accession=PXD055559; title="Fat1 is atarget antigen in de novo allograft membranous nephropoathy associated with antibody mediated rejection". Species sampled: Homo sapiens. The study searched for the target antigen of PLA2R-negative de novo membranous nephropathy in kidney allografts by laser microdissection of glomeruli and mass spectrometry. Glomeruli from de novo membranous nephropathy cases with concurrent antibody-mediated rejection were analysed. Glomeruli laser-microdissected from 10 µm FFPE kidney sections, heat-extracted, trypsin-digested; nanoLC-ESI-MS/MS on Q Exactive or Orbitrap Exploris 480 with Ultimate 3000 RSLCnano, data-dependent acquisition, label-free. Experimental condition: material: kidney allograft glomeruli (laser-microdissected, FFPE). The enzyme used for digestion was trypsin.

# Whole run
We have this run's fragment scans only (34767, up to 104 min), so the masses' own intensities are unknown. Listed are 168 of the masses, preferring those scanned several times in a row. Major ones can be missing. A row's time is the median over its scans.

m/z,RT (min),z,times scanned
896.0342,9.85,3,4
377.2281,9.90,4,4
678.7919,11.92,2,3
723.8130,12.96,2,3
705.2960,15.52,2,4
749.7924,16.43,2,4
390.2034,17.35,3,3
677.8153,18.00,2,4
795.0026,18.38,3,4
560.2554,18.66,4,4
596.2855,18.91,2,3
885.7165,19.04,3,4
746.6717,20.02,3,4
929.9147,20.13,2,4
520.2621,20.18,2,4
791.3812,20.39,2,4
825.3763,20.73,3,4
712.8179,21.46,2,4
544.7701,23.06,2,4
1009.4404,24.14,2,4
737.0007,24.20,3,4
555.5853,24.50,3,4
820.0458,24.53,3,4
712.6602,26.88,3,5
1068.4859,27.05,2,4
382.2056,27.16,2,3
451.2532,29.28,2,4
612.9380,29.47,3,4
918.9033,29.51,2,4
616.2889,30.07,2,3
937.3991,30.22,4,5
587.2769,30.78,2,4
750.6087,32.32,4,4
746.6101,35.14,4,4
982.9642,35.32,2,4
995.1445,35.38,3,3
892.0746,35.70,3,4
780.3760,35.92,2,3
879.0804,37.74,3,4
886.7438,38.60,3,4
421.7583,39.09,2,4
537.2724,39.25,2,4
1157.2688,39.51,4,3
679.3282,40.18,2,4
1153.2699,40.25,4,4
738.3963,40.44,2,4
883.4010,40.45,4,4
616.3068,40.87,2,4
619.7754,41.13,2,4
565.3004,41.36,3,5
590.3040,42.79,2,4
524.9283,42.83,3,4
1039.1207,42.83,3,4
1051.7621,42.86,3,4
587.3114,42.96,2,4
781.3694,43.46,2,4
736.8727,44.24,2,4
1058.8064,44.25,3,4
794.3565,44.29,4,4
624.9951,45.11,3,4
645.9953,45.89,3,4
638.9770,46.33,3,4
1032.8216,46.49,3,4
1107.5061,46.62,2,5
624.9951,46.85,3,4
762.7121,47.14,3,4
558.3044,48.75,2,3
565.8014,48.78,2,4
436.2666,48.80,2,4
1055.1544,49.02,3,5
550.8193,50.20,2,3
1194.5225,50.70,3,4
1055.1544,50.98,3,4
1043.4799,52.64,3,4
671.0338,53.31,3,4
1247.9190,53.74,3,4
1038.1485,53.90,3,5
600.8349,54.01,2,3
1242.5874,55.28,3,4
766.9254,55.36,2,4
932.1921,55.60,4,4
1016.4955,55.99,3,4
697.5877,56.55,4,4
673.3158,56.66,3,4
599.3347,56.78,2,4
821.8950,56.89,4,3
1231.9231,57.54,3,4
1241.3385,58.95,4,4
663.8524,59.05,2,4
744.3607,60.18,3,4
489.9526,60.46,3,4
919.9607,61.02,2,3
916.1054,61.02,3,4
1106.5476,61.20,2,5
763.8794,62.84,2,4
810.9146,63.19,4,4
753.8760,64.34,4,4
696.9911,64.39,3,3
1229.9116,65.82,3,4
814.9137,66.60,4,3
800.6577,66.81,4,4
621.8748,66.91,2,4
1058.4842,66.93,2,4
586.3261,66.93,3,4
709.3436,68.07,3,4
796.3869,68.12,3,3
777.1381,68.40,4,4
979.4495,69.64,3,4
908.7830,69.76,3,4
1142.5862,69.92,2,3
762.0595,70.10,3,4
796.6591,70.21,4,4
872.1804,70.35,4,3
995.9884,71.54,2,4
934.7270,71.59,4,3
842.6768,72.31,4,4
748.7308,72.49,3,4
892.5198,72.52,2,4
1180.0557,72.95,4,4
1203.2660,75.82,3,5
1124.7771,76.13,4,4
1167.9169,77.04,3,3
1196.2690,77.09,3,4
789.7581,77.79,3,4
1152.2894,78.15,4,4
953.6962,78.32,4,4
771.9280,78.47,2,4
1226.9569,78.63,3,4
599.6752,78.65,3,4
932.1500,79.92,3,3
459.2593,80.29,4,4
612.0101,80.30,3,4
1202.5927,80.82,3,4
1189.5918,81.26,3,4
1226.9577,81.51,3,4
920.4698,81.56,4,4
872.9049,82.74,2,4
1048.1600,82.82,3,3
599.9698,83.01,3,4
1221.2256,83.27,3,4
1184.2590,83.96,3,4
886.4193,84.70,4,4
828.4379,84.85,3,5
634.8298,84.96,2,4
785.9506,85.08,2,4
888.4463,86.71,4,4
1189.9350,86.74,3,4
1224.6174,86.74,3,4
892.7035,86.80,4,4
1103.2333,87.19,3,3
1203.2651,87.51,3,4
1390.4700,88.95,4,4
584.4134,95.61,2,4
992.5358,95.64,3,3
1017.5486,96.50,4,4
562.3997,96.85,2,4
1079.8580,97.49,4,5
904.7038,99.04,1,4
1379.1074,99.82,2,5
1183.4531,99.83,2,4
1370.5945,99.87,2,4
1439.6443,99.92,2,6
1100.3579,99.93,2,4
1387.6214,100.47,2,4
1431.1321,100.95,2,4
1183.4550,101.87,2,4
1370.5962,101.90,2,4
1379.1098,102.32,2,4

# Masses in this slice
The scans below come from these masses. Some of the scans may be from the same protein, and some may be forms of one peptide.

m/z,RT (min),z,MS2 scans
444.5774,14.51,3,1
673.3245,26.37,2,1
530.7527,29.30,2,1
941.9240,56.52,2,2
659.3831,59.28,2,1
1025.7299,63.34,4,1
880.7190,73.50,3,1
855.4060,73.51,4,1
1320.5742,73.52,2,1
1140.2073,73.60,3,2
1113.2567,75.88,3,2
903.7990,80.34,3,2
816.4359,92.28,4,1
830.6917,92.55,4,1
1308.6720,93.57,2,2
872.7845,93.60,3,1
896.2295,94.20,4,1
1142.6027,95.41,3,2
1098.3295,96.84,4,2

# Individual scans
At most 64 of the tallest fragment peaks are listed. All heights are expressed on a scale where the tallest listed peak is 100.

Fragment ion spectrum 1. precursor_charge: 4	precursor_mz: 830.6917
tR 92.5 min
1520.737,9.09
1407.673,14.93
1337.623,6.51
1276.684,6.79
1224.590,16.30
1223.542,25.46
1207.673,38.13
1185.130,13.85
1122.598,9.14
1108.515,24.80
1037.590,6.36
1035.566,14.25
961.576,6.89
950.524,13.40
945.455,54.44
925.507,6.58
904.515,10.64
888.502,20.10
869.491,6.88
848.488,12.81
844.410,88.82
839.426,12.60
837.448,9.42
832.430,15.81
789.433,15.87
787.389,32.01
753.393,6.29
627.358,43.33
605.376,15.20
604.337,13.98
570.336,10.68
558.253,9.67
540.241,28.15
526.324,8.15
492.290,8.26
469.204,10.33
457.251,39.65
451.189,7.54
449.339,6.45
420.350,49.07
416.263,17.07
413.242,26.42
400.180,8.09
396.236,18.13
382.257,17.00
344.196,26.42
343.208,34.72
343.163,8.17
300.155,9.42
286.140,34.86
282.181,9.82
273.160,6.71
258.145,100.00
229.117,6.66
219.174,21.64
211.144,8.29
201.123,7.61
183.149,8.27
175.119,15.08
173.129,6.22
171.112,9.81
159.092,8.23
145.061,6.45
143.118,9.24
What it could be:
1. (+57.02)-DLGGSAPLAIGLSVALGHLLAIDYTGC(+57.02)GINPAR | 65%
Fragment assignments: 143.118 -> internal LG-CO, 145.061 -> a_1, 171.112 -> internal LG, 173.129 -> internal LS-CO, 175.119 -> y_1, 183.149 -> internal PL-CO, 201.123 -> internal LS, 211.144 -> internal PL, 229.117 -> internal ID, 258.145 -> a_2, 282.181 -> internal APL, 286.140 -> b_2, 300.155 -> internal AID, 343.163 -> b_3, 343.208 -> y_3, 400.180 -> b_4, 413.242 -> internal LAID, 457.251 -> y_4, 469.204 -> b_5-H2O, 540.241 -> b_6-H2O, 558.253 -> b_6, 570.336 -> y_5, 627.358 -> y_6, 787.389 -> y_7, 839.426 -> b_9, 844.410 -> y_8, 945.455 -> y_9, 1108.515 -> y_10, 1122.598 -> b_12, 1223.542 -> y_11, 1276.684 -> y_25(2+), 1407.673 -> y_13, 1520.737 -> y_14

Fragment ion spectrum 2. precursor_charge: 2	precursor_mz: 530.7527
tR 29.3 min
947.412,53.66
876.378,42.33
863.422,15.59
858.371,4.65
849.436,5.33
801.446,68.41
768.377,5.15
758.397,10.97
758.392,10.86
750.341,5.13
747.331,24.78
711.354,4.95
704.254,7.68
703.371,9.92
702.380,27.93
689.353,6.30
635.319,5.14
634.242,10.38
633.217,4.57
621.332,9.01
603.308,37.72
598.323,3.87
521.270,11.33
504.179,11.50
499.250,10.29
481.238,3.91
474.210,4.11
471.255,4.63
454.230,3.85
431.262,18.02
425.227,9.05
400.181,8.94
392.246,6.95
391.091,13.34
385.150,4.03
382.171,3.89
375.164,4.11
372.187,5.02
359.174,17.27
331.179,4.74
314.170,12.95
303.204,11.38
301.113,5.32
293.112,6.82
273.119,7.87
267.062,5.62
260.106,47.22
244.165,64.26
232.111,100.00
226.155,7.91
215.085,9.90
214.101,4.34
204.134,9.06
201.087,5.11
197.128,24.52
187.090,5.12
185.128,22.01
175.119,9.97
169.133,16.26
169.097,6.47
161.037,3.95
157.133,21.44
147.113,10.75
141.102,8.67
What it could be:
1. IAELC(+57.02)DDPK | 99%
Fragment assignments: 147.113 -> y_1, 157.133 -> a_2, 185.128 -> b_2, 226.155 -> y_2-H2O, 244.165 -> y_2, 314.170 -> b_3, 391.091 -> internal C(+57.02)DD, 474.210 -> y_8(2+), 504.179 -> internal LC(+57.02)DD, 747.331 -> y_6, 858.371 -> y_7-H2O, 876.378 -> y_7, 947.412 -> y_8

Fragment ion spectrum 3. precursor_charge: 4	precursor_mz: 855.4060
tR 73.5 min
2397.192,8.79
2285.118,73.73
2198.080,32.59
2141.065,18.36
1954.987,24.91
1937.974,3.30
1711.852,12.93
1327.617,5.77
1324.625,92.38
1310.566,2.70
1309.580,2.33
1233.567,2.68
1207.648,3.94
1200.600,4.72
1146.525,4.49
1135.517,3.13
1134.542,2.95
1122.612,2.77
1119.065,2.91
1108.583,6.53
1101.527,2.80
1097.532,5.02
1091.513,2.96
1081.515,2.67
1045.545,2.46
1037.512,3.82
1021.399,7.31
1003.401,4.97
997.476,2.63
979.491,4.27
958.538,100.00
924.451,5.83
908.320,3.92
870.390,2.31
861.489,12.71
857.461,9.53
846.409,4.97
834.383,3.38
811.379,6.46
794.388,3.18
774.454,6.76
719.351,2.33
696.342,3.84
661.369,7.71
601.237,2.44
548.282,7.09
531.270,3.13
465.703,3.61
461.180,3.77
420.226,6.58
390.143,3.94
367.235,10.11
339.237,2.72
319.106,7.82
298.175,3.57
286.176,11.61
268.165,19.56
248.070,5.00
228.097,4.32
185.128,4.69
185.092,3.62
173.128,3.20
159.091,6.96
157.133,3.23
What it could be:
1. SC(+57.02)AAAGTEC(+57.02)LISGWGNTK(+28.03)SSGSSYPSLLQC(+57.02)LK | 75%
Fragment assignments: 159.091 -> W immonium, 185.092 -> internal PS, 248.070 -> b_2, 298.175 -> internal PSL, 319.106 -> b_3, 390.143 -> b_4, 420.226 -> y_3, 461.180 -> b_5, 548.282 -> y_4, 601.237 -> b_7-H2O, 661.369 -> y_5, 774.454 -> y_6, 861.489 -> y_7, 908.320 -> b_9, 958.538 -> y_8, 1003.401 -> b_10-H2O, 1021.399 -> b_10, 1134.542 -> y_21-NH3(2+), 1937.974 -> y_18-NH3, 1954.987 -> y_18, 2141.065 -> y_19, 2198.080 -> y_20, 2285.118 -> y_21

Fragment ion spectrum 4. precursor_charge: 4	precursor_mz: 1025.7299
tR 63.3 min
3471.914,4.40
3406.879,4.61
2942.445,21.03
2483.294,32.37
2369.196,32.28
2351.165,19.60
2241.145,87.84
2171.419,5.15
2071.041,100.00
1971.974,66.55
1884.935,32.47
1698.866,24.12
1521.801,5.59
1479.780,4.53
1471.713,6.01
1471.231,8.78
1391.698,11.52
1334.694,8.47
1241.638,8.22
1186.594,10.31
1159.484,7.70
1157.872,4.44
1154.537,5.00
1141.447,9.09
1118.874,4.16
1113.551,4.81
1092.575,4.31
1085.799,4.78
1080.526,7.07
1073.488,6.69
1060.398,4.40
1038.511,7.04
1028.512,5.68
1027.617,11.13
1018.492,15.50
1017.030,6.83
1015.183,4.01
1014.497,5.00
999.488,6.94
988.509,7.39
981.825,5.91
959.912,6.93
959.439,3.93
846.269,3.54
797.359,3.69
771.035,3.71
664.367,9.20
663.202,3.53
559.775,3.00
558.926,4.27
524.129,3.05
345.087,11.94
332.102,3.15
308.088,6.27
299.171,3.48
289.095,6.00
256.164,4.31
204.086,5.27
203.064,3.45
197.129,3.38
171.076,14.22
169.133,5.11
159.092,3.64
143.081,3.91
What it could be:
1. DSC(+57.02)QGDSGGPVVC(+57.02)NGQLQGIVSWGYGC(+57.02)AQK(+14.02)NK(+14.02)PGVYTK | 35%
Fragment assignments: 159.092 -> W immonium, 169.133 -> internal PV-CO, 197.129 -> internal PV, 203.064 -> b_2, 289.095 -> internal C(+57.02)Q, 299.171 -> internal GQL, 332.102 -> internal C(+57.02)NG, 345.087 -> b_3-H2O, 663.202 -> b_6, 664.367 -> y_6, 846.269 -> b_9-H2O, 1060.398 -> b_11, 1092.575 -> y_19(2+), 1141.447 -> b_12-H2O, 1159.484 -> b_12, 1241.638 -> y_22(2+), 1471.231 -> y_26(2+), 1698.866 -> y_15, 1884.935 -> y_16, 1971.974 -> y_17, 2071.041 -> y_18, 2241.145 -> y_20, 2351.165 -> y_21-H2O, 2369.196 -> y_21

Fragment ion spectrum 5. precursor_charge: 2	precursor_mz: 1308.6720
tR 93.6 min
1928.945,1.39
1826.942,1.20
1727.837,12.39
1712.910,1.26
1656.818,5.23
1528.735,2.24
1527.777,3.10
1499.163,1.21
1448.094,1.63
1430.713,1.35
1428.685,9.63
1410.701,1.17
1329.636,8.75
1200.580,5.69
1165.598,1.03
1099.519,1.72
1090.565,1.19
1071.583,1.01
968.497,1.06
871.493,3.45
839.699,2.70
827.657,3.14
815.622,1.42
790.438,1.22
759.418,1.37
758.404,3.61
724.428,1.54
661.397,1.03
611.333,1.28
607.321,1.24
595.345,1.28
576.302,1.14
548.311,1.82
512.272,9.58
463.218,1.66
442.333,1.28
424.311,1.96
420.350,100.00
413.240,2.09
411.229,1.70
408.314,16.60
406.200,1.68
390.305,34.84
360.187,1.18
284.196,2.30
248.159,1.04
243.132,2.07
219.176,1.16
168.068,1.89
What it could be:
1. GILEYLTVAEVVETMEDLVTYTK | 99%
Fragment assignments: 248.159 -> y_2, 284.196 -> b_3, 406.200 -> internal LEY, 411.229 -> y_3, 413.240 -> b_4, 512.272 -> y_4, 548.311 -> a_5, 576.302 -> b_5, 611.333 -> y_5, 724.428 -> y_6, 790.438 -> b_7, 871.493 -> b_8-H2O, 968.497 -> y_8, 1071.583 -> b_10-H2O, 1099.519 -> y_9, 1200.580 -> y_10, 1329.636 -> y_11, 1410.701 -> y_12-H2O, 1428.685 -> y_12, 1527.777 -> y_13, 1656.818 -> y_14, 1727.837 -> y_15, 1826.942 -> y_16

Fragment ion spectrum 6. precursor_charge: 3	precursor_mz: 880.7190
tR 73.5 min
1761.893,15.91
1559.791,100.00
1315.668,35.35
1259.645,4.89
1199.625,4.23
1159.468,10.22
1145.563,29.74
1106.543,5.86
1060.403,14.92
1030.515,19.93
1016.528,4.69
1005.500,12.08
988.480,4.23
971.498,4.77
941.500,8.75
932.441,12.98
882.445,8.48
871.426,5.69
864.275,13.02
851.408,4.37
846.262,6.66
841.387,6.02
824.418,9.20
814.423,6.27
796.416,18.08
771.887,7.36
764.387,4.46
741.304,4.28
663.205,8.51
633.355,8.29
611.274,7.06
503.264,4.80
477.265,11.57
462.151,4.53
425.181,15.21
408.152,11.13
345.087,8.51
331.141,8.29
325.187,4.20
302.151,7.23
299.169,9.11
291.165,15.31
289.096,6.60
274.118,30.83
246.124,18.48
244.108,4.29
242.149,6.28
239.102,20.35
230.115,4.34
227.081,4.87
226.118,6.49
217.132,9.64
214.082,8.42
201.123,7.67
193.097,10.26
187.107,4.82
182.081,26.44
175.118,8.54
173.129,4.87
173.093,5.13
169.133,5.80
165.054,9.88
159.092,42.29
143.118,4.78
What it could be:
1. DSC(+57.02)QGDSGGPVVC(+57.02)NGQLQGIVSWGY | 90%
Fragment assignments: 159.092 -> W immonium, 182.081 -> y_1, 239.102 -> y_2, 299.169 -> internal GQL, 331.141 -> internal SWG, 345.087 -> b_3-H2O, 425.181 -> y_3, 611.274 -> y_5, 663.205 -> b_6, 846.262 -> b_9-H2O, 864.275 -> b_9, 1005.500 -> y_9-NH3, 1060.403 -> b_11, 1159.468 -> b_12

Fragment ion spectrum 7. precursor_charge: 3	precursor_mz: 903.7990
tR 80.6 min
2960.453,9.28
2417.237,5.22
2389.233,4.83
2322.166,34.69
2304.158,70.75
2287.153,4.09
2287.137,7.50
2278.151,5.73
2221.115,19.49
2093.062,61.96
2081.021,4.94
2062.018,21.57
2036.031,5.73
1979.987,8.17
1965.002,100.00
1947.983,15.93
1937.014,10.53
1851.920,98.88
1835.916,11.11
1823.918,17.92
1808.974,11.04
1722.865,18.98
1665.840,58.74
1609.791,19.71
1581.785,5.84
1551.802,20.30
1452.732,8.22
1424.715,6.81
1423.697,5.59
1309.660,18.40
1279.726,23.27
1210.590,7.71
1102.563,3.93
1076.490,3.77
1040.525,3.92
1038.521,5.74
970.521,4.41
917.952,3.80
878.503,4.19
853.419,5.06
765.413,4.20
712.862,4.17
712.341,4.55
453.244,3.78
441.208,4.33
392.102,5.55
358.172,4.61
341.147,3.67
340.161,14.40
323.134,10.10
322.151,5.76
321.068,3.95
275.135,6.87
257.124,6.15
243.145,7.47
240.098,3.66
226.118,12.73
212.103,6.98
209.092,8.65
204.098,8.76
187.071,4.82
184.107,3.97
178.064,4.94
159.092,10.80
What it could be:
1. NKPGVYTK(+28.03)VC(+57.02)NYVNWIQQTIAAN | 70%
Fragment assignments: 159.092 -> W immonium, 187.071 -> y_2-NH3, 204.098 -> y_2, 226.118 -> b_2-NH3, 243.145 -> b_2, 257.124 -> y_3-H2O, 275.135 -> y_3, 340.161 -> internal QQT-H2O, 358.172 -> internal QQT, 917.952 -> b_15-NH3(2+), 1038.521 -> b_17-NH3(2+), 1452.732 -> b_12, 1551.802 -> b_13, 1665.840 -> b_14, 1823.918 -> a_15, 1851.920 -> b_15, 1937.014 -> a_16, 1947.983 -> b_16-NH3, 1965.002 -> b_16, 2093.062 -> b_17, 2221.115 -> b_18, 2304.158 -> b_19-H2O, 2322.166 -> b_19, 2417.237 -> b_20-H2O

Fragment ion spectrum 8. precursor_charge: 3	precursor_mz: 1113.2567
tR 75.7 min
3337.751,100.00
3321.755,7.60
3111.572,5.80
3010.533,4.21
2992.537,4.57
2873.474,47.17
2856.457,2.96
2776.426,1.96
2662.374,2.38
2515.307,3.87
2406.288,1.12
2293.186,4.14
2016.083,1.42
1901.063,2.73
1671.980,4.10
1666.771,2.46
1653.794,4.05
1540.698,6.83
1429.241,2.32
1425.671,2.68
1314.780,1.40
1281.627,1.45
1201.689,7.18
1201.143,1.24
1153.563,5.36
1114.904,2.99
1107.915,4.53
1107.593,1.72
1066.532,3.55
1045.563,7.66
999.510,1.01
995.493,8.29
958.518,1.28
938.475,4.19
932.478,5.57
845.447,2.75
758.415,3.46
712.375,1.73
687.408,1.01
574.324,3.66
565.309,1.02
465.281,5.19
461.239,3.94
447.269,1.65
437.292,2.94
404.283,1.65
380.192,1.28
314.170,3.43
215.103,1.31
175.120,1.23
What it could be:
1. IITHPNFNGNTLDNDIMLIK(+28.03)LSSPATLNSR | 90%
Fragment assignments: 175.120 -> y_1, 447.269 -> b_4-H2O, 465.281 -> b_4, 758.415 -> y_7, 845.447 -> y_8, 932.478 -> y_9, 1045.563 -> y_10, 1107.593 -> parent-NH3(3+), 1201.143 -> y_22(2+), 1201.689 -> y_11, 1314.780 -> y_12, 1666.771 -> b_15, 1671.980 -> y_15, 1901.063 -> y_17, 2016.083 -> y_18, 2293.186 -> b_20, 2406.288 -> b_21, 2515.307 -> y_23, 2662.374 -> y_24, 2776.426 -> y_25, 2856.457 -> y_26-NH3, 2873.474 -> y_26, 2992.537 -> y_27-H2O, 3010.533 -> y_27, 3111.572 -> y_28, 3337.751 -> parent

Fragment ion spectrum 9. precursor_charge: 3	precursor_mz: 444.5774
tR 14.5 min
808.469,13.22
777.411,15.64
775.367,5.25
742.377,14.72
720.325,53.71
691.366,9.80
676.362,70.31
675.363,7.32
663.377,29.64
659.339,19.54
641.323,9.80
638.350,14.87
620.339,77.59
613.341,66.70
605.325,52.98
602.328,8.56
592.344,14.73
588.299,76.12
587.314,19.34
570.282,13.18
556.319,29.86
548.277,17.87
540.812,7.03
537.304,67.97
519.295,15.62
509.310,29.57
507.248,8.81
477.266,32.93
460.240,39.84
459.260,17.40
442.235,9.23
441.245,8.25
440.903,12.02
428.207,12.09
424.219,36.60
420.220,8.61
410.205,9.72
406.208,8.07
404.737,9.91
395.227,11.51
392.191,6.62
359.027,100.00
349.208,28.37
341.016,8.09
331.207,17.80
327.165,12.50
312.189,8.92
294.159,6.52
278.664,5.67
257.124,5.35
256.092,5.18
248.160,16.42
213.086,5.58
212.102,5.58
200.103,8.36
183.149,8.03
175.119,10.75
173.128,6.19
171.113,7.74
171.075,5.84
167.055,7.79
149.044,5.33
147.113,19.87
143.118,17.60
What it could be:
1. ESKPLTAQQTTK | 99%
Fragment assignments: 147.113 -> y_1, 200.103 -> internal AQ, 248.160 -> y_2, 257.124 -> internal QQ, 294.159 -> y_5-H2O(2+), 312.189 -> internal PLT, 327.165 -> b_3-H2O, 349.208 -> y_3, 424.219 -> b_4-H2O, 459.260 -> y_4-H2O, 460.240 -> y_4-NH3, 477.266 -> y_4, 537.304 -> b_5-H2O, 587.314 -> y_5-H2O, 588.299 -> y_5-NH3, 605.325 -> y_5, 638.350 -> b_6-H2O, 659.339 -> y_6-NH3, 676.362 -> y_6, 777.411 -> y_7

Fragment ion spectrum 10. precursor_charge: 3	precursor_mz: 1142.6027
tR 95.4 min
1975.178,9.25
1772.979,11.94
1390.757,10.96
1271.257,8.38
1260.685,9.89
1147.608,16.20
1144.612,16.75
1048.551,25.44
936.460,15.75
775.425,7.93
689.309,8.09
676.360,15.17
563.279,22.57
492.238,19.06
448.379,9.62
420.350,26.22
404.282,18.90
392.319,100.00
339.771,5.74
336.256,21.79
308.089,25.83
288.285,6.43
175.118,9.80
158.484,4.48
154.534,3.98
What it could be:
1. NDLADGVNSGQGLGIEIIGTLQLVLC(+57.02)VLATTDR | 90%
Fragment assignments: 175.118 -> y_1, 492.238 -> y_4, 563.279 -> y_5, 676.360 -> y_6, 775.425 -> y_7, 1048.551 -> y_9, 1147.608 -> y_10, 1260.685 -> y_11, 1772.979 -> y_16

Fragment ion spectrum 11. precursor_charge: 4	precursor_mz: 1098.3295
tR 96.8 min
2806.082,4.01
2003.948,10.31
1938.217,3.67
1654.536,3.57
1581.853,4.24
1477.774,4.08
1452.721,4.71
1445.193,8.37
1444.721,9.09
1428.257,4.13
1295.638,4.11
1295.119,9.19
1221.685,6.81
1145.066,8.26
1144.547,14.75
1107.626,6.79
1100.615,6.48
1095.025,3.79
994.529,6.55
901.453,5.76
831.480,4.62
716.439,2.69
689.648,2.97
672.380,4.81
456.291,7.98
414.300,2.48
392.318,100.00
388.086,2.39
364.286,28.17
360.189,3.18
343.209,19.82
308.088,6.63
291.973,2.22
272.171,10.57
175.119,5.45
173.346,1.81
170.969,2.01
What it could be:
1. (+57.02)-SFGSAVITHNFSNHWIFWVGPFIGGALAVLIYDFILAPR | 15%
2. SFGSAVITH(+57.02)NFSNHWIFWVGPFIGGALAVLIYDFILAPR | 10%
3. SFGSAVITHNFSNH(+57.02)WIFWVGPFIGGALAVLIYDFILAPR | 5%
Fragment assignments (best match): 175.119 -> y_1, 272.171 -> y_2, 343.209 -> y_3, 456.291 -> y_4, 716.439 -> y_6, 831.480 -> y_7, 901.453 -> b_23(3+), 994.529 -> y_8, 1095.025 -> b_18(2+), 1107.626 -> y_9, 1144.547 -> b_19(2+), 1295.119 -> b_22(2+)

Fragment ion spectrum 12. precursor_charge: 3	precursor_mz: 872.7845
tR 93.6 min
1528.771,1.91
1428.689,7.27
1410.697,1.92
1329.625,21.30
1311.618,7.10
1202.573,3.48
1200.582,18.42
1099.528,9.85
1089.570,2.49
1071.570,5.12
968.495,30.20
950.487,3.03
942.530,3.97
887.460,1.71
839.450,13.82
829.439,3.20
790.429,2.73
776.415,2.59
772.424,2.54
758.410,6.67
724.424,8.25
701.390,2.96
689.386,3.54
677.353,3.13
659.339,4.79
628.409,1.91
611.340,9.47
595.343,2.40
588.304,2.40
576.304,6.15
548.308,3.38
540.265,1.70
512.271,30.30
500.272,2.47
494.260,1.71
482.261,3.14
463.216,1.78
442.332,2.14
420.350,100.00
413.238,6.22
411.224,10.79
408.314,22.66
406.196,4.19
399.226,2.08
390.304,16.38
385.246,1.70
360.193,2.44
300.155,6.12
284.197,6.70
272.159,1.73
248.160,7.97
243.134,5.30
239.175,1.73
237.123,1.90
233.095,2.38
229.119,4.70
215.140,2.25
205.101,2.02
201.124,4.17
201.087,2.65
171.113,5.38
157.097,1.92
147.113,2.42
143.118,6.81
Same neutral mass as scan 5, in a different charge state and at about the same time. The peaks in common include that scan's y_4, y_5, y_6, y_8, y_9, y_10, y_11 and y_12.
What it could be:
1. GILEYLTVAEVVETMEDLVTYTK | 99%
Fragment assignments: 143.118 -> a_2, 147.113 -> y_1, 171.113 -> b_2, 201.087 -> internal AE, 201.124 -> internal TV, 205.101 -> internal TM-CO, 215.140 -> internal LT, 229.119 -> internal EV, 233.095 -> internal TM, 243.134 -> internal LE, 248.160 -> y_2, 272.159 -> internal TVA, 284.197 -> b_3, 300.155 -> internal VAE, 385.246 -> a_4, 399.226 -> internal VAEV, 406.196 -> internal LEY, 411.224 -> y_3, 413.238 -> b_4, 494.260 -> y_4-H2O, 512.271 -> y_4, 548.308 -> a_5, 576.304 -> b_5, 611.340 -> y_5, 689.386 -> b_6, 724.424 -> y_6, 772.424 -> b_7-H2O, 790.429 -> b_7, 839.450 -> y_7, 942.530 -> b_9-H2O, 950.487 -> y_8-H2O, 968.495 -> y_8, 1071.570 -> b_10-H2O, 1099.528 -> y_9, 1200.582 -> y_10, 1311.618 -> y_11-H2O, 1329.625 -> y_11, 1428.689 -> y_12

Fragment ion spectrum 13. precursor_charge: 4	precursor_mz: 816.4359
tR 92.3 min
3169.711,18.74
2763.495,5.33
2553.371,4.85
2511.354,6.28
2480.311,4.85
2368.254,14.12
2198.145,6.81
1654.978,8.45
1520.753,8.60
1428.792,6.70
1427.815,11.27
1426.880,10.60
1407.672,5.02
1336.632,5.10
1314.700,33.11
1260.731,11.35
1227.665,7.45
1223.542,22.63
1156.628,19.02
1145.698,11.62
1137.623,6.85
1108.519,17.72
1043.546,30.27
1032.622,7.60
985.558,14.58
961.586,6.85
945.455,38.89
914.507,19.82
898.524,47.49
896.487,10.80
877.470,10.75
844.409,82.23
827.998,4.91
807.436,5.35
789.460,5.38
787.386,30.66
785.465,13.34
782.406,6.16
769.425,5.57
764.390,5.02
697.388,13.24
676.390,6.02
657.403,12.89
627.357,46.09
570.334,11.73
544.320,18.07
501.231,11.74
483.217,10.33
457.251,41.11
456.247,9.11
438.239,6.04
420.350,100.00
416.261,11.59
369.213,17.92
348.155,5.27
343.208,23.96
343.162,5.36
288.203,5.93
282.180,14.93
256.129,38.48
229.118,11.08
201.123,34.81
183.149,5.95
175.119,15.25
What it could be:
1. DLGGSAPLAIGLSVALGHLLAIDYTGC(+57.02)GINPAR | 99%
Fragment assignments: 175.119 -> y_1, 201.123 -> a_2, 229.118 -> b_2, 256.129 -> internal SAP, 282.180 -> internal APL, 343.162 -> b_4, 343.208 -> y_3, 369.213 -> internal SAPL, 457.251 -> y_4, 483.217 -> b_6-H2O, 501.231 -> b_6, 570.334 -> y_5, 627.357 -> y_6, 764.390 -> b_9-H2O, 782.406 -> b_9, 787.386 -> y_7, 844.409 -> y_8, 877.470 -> b_10-H2O, 945.455 -> y_9, 1108.519 -> y_10, 1223.542 -> y_11, 1336.632 -> y_12, 1407.672 -> y_13, 1520.753 -> y_14, 2198.145 -> y_21, 2368.254 -> y_23

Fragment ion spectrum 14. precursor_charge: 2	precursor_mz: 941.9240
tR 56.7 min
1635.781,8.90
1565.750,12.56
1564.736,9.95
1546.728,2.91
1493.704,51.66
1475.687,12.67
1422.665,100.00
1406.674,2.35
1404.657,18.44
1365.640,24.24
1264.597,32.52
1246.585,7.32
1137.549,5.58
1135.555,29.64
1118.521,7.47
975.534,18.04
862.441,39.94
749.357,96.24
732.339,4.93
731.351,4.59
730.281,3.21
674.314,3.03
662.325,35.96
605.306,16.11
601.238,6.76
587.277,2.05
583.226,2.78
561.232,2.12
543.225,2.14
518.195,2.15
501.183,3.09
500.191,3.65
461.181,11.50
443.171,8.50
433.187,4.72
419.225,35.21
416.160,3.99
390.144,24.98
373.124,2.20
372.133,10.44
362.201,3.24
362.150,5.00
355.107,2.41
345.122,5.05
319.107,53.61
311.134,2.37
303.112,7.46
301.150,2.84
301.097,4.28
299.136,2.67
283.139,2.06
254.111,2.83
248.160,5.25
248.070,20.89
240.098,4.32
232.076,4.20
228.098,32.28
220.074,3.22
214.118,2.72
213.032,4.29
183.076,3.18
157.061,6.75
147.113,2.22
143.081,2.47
What it could be:
1. SC(+57.02)AAAGTEC(+57.02)LISGWGNTK | 99%
Fragment assignments: 143.081 -> internal AA, 147.113 -> y_1, 214.118 -> internal AAA, 220.074 -> a_2, 232.076 -> internal C(+57.02)A, 248.070 -> b_2, 248.160 -> y_2, 301.097 -> b_3-H2O, 301.150 -> internal AAGT, 303.112 -> internal C(+57.02)AA, 319.107 -> b_3, 362.150 -> a_4, 362.201 -> y_3, 372.133 -> b_4-H2O, 390.144 -> b_4, 419.225 -> y_4, 433.187 -> a_5, 443.171 -> b_5-H2O, 461.181 -> b_5, 500.191 -> b_6-H2O, 601.238 -> b_7-H2O, 605.306 -> y_5, 662.325 -> y_6, 674.314 -> y_12-H2O(2+), 730.281 -> b_8-H2O, 731.351 -> y_7-H2O, 749.357 -> y_7, 862.441 -> y_8, 1118.521 -> y_10-NH3, 1135.555 -> y_10, 1246.585 -> y_11-H2O, 1264.597 -> y_11, 1365.640 -> y_12, 1404.657 -> y_13-H2O, 1422.665 -> y_13, 1475.687 -> y_14-H2O, 1493.704 -> y_14, 1546.728 -> y_15-H2O, 1564.736 -> y_15, 1565.750 -> y_15 13C, 1635.781 -> y_16

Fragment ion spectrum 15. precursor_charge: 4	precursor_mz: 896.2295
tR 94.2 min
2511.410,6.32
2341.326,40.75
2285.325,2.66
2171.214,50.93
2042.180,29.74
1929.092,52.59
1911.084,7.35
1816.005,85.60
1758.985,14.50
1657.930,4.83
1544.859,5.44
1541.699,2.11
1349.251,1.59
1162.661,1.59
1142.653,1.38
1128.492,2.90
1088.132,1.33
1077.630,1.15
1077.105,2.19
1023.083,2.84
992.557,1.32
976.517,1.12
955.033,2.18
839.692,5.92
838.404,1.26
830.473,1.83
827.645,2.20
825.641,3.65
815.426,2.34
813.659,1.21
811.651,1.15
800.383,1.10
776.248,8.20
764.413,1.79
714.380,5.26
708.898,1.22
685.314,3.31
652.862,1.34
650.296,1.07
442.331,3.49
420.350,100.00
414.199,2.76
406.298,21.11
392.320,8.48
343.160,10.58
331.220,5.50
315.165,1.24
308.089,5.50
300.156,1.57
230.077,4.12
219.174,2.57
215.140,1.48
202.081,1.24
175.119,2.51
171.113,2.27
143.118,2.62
What it could be:
1. NDLADGVNSGQGLGIEIIGTLQLVLC(+57.02)VLATTDRR | 99%
Fragment assignments: 143.118 -> internal GL-CO, 171.113 -> internal GL, 175.119 -> y_1, 202.081 -> a_2, 215.140 -> internal TL, 230.077 -> b_2, 300.156 -> internal DLA, 315.165 -> a_3, 331.220 -> y_2, 343.160 -> b_3, 414.199 -> b_4, 685.314 -> b_7, 708.898 -> y_12(2+), 764.413 -> y_13-NH3(2+), 1077.105 -> y_19-H2O(2+), 1128.492 -> b_12, 1142.653 -> y_20(2+), 1162.661 -> y_21-NH3(2+), 1544.859 -> y_13, 1657.930 -> y_14, 1758.985 -> y_15, 1816.005 -> y_16, 1911.084 -> y_17-H2O, 1929.092 -> y_17, 2042.180 -> y_18, 2171.214 -> y_19, 2341.326 -> y_21, 2511.410 -> y_23

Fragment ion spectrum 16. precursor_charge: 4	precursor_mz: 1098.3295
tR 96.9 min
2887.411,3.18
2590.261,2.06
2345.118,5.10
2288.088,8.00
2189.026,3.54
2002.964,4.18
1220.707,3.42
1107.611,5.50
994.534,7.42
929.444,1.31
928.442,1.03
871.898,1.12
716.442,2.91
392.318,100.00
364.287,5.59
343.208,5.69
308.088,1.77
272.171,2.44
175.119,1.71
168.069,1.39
What it could be:
1. (+57.02)-SFGSAVITHNFSNHWIFWVGPFIGGALAVLIYDFILAPR | 30%
Fragment assignments: 175.119 -> y_1, 272.171 -> y_2, 343.208 -> y_3, 716.442 -> y_6, 871.898 -> b_15(2+), 928.442 -> b_16(2+), 994.534 -> y_8, 1107.611 -> y_9, 1220.707 -> y_10, 2002.964 -> b_17, 2189.026 -> b_18, 2288.088 -> b_19, 2345.118 -> b_20, 2887.411 -> b_26

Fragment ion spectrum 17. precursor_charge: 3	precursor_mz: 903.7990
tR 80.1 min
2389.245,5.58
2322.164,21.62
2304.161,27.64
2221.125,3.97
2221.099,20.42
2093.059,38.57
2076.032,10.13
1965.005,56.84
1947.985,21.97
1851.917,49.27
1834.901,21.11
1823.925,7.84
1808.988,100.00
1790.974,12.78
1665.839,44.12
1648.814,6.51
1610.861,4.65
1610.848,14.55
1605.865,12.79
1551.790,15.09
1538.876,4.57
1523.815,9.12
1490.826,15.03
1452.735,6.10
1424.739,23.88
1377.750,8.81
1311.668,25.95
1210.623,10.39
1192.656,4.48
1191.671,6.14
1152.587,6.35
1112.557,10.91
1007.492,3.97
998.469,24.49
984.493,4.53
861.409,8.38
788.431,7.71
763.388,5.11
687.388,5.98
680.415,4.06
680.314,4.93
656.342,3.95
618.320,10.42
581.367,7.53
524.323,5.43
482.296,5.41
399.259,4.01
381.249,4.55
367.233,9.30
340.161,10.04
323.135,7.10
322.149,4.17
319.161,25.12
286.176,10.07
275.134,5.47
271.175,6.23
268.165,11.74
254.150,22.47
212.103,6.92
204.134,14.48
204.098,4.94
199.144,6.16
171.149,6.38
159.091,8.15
What it could be:
1. NK(+28.03)PGVYTKVC(+57.02)NYVNWIQQTIAAN | 90%
Fragment assignments: 159.091 -> W immonium, 204.098 -> y_2, 254.150 -> b_2-NH3, 268.165 -> internal TIA-H2O, 271.175 -> b_2, 275.134 -> y_3, 286.176 -> internal TIA, 524.323 -> b_5, 687.388 -> b_6, 788.431 -> b_7, 1152.587 -> b_19-H2O(2+), 1424.739 -> a_12, 1452.735 -> b_12, 1551.790 -> b_13, 1648.814 -> b_14-NH3, 1665.839 -> b_14, 1823.925 -> a_15, 1834.901 -> b_15-NH3, 1851.917 -> b_15, 1947.985 -> b_16-NH3, 1965.005 -> b_16, 2076.032 -> b_17-NH3, 2093.059 -> b_17, 2221.125 -> b_18, 2304.161 -> b_19-H2O, 2322.164 -> b_19

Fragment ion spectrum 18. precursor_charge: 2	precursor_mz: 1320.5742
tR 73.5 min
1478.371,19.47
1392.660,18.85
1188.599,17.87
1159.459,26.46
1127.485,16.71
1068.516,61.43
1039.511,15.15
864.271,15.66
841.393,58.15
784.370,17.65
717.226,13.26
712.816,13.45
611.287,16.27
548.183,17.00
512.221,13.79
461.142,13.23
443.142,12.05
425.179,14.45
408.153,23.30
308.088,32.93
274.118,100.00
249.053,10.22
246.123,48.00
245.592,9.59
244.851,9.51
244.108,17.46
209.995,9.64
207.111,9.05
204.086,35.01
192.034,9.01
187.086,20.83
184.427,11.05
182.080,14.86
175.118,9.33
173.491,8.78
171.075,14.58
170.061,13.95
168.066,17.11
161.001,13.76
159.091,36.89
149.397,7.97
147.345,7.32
The same neutral mass as scan 6, in a different charge state and at about the same time. The peaks in common include that scan's b_9, b_12, y_1, y_3 and y_5.
What it could be:
1. DSC(+57.02)QGDSGGPVVC(+57.02)NGQLQGIVSWGY | 90%
Fragment assignments: 159.091 -> W immonium, 182.080 -> y_1, 425.179 -> y_3, 512.221 -> y_4, 548.183 -> b_5, 611.287 -> y_5, 864.271 -> b_9, 1159.459 -> b_12

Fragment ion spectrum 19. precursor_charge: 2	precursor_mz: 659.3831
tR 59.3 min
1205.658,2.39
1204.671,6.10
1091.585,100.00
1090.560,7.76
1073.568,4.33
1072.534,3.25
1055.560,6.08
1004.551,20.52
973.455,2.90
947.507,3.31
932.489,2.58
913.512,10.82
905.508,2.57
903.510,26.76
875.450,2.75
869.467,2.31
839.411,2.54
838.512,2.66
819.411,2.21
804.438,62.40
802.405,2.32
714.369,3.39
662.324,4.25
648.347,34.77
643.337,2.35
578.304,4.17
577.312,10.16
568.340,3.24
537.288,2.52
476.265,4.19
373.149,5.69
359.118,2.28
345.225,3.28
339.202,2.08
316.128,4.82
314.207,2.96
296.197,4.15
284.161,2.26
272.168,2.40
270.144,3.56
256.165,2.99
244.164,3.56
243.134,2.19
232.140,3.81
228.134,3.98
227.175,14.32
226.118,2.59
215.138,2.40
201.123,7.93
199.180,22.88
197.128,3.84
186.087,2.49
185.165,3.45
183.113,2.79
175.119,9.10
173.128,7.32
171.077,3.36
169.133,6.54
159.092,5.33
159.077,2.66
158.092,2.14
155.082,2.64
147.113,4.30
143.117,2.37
What it could be:
1. ILSTVK(+27.99)ATMLGR | 90%
Fragment assignments: 158.092 -> y_1-NH3, 173.128 -> internal LS-CO, 175.119 -> y_1, 183.113 -> internal LS-H2O, 199.180 -> a_2, 201.123 -> internal LS, 227.175 -> b_2, 228.134 -> internal K(+27.99)A, 232.140 -> y_2, 256.165 -> internal VK(+27.99), 296.197 -> b_3-H2O, 314.207 -> b_3, 345.225 -> y_3, 476.265 -> y_4, 537.288 -> y_10-H2O(2+), 577.312 -> y_5, 648.347 -> y_6, 804.438 -> y_7, 903.510 -> y_8, 1004.551 -> y_9, 1073.568 -> y_10-H2O, 1091.585 -> y_10, 1204.671 -> y_11

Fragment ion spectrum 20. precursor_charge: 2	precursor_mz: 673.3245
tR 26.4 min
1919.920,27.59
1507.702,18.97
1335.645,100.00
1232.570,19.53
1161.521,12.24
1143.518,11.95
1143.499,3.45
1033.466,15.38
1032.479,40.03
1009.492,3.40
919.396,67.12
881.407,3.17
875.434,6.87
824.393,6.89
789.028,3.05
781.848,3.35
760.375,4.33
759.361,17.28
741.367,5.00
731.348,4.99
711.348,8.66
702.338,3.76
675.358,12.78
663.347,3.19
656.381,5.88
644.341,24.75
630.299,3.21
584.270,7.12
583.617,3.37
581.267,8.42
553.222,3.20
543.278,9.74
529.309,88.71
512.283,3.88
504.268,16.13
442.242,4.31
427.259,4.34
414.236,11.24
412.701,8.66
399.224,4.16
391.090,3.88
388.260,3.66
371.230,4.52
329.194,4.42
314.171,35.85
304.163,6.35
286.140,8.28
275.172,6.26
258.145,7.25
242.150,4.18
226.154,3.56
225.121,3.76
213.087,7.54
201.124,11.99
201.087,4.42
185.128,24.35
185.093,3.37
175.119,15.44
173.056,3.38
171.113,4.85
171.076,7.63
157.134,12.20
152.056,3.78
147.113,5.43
Compared with scan 2, the neutral mass is about 285.14 Da heavier. Recurring here: that scan's b_2 and b_3. Shifted by that mass: scan 2's y_2 to 529.309 (y_4 here), y_6 to 1032.479 (y_8 here), y_7 to 1161.521 (y_9 here), y_8 to 1232.570 (y_10 here).
What it could be:
1. IAELC(+57.02)DDPKER | 99%
Fragment assignments: 157.134 -> a_2, 175.119 -> y_1, 185.093 -> internal DP-CO, 185.128 -> b_2, 201.087 -> internal AE, 213.087 -> internal DP, 226.154 -> internal PK, 258.145 -> internal KE, 304.163 -> y_2, 314.171 -> b_3, 391.090 -> internal C(+57.02)DD, 427.259 -> b_4, 512.283 -> y_4-NH3, 529.309 -> y_4, 581.267 -> y_9(2+), 644.341 -> y_5, 759.361 -> y_6, 919.396 -> y_7, 1032.479 -> y_8, 1143.518 -> y_9-H2O, 1161.521 -> y_9, 1232.570 -> y_10

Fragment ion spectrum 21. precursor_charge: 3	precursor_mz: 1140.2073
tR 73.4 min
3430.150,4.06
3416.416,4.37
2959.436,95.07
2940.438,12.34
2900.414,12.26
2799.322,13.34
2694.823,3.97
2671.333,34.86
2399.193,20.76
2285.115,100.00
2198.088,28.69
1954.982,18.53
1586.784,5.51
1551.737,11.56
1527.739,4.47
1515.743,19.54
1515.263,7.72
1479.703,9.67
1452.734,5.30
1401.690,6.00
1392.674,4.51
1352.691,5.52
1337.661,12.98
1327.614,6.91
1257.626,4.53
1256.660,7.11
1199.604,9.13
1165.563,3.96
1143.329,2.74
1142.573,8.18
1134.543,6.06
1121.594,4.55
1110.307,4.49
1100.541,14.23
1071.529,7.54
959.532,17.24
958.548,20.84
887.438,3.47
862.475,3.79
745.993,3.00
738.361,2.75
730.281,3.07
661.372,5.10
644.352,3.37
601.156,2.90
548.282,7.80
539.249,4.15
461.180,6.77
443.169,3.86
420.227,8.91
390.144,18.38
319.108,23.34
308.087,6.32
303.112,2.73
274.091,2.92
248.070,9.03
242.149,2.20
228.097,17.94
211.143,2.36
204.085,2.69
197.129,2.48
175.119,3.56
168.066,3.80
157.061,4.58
What it could be:
1. SC(+57.02)AAAGTEC(+57.02)LISGWGNTK(+28.03)SSGSSYPSLLQC(+57.02)LK | 35%
Fragment assignments: 242.149 -> internal LQ, 248.070 -> b_2, 303.112 -> internal C(+57.02)AA, 319.108 -> b_3, 390.144 -> b_4, 420.227 -> y_3, 443.169 -> b_5-H2O, 461.180 -> b_5, 548.282 -> y_4, 644.352 -> y_5-NH3, 661.372 -> y_5, 730.281 -> b_8-H2O, 958.548 -> y_8, 1121.594 -> y_9, 1134.543 -> parent-NH3(3+), 1199.604 -> y_22(2+), 1352.691 -> y_12, 1479.703 -> y_27(2+), 1515.263 -> y_28(2+), 1954.982 -> y_18, 2198.088 -> y_20, 2285.115 -> y_21, 2671.333 -> y_24, 2940.438 -> y_27-H2O

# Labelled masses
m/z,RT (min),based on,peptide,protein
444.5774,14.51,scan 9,ESKPLTAQQTTK,FN1
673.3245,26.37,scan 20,IAELC(+57.02)DDPKER,VCL
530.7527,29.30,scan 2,IAELC(+57.02)DDPK,VCL
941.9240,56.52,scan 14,SC(+57.02)AAAGTEC(+57.02)LISGWGNTK,"Trypsin (P00761) of Sus scrofa, a contaminant"
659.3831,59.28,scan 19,ILSTVK(+27.99)ATMLGR,VCL
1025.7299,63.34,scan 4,DSC(+57.02)QGDSGGPVVC(+57.02)NGQLQGIVSWGYGC(+57.02)AQK(+14.02)NK(+14.02)PGVYTK (only a guess),"Trypsin (P00761) of Sus scrofa, a contaminant, if the peptide is right"
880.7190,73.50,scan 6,DSC(+57.02)QGDSGGPVVC(+57.02)NGQLQGIVSWGY,"Trypsin (P00761) of Sus scrofa, a contaminant"
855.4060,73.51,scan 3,SC(+57.02)AAAGTEC(+57.02)LISGWGNTK(+28.03)SSGSSYPSLLQC(+57.02)LK (uncertain),"Trypsin (P00761) of Sus scrofa, a contaminant, if the peptide is right"
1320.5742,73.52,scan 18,DSC(+57.02)QGDSGGPVVC(+57.02)NGQLQGIVSWGY,"Trypsin (P00761) of Sus scrofa, a contaminant"
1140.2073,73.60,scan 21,SC(+57.02)AAAGTEC(+57.02)LISGWGNTK(+28.03)SSGSSYPSLLQC(+57.02)LK (only a guess),"Trypsin (P00761) of Sus scrofa, a contaminant, if the peptide is right"
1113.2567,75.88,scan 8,IITHPNFNGNTLDNDIMLIK(+28.03)LSSPATLNSR,"Trypsin (P00761) of Sus scrofa, a contaminant"
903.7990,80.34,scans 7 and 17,NK(+28.03)PGVYTKVC(+57.02)NYVNWIQQTIAAN,"Trypsin (P00761) of Sus scrofa, a contaminant"
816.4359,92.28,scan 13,DLGGSAPLAIGLSVALGHLLAIDYTGC(+57.02)GINPAR,AQP1
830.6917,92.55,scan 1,(+57.02)-DLGGSAPLAIGLSVALGHLLAIDYTGC(+57.02)GINPAR (uncertain),"AQP1, if the peptide is right"
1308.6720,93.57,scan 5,GILEYLTVAEVVETMEDLVTYTK,VCL
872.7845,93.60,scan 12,GILEYLTVAEVVETMEDLVTYTK,VCL
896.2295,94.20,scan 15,NDLADGVNSGQGLGIEIIGTLQLVLC(+57.02)VLATTDRR,AQP1
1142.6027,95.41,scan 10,NDLADGVNSGQGLGIEIIGTLQLVLC(+57.02)VLATTDR,AQP1
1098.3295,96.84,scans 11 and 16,(+57.02)-SFGSAVITHNFSNHWIFWVGPFIGGALAVLIYDFILAPR (only a guess),"AQP1, if the peptide is right"

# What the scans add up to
- Scans 2, 5, 12, 19 and 20: 4 peptides of Vinculin (VCL, P18206). These scans cover residues 140-162, 418-428 and 1065-1076 of its 1134 residues.
- Scans 6, 8, 14, 17 and 18: 4 peptides of Trypsin (P00761, Sus scrofa), a common contaminant. These scans cover residues 78-107, 116-133, 179-203 and 209-231 of its 231 residues. Scans 3, 4, 7 and 21 may belong here too.
- Scans 10, 13 and 15: 3 peptides of Aquaporin-1 (AQP1, P29972). These scans cover residues 127-160 and 163-195 of its 269 residues. Scans 1, 11 and 16 may belong here too.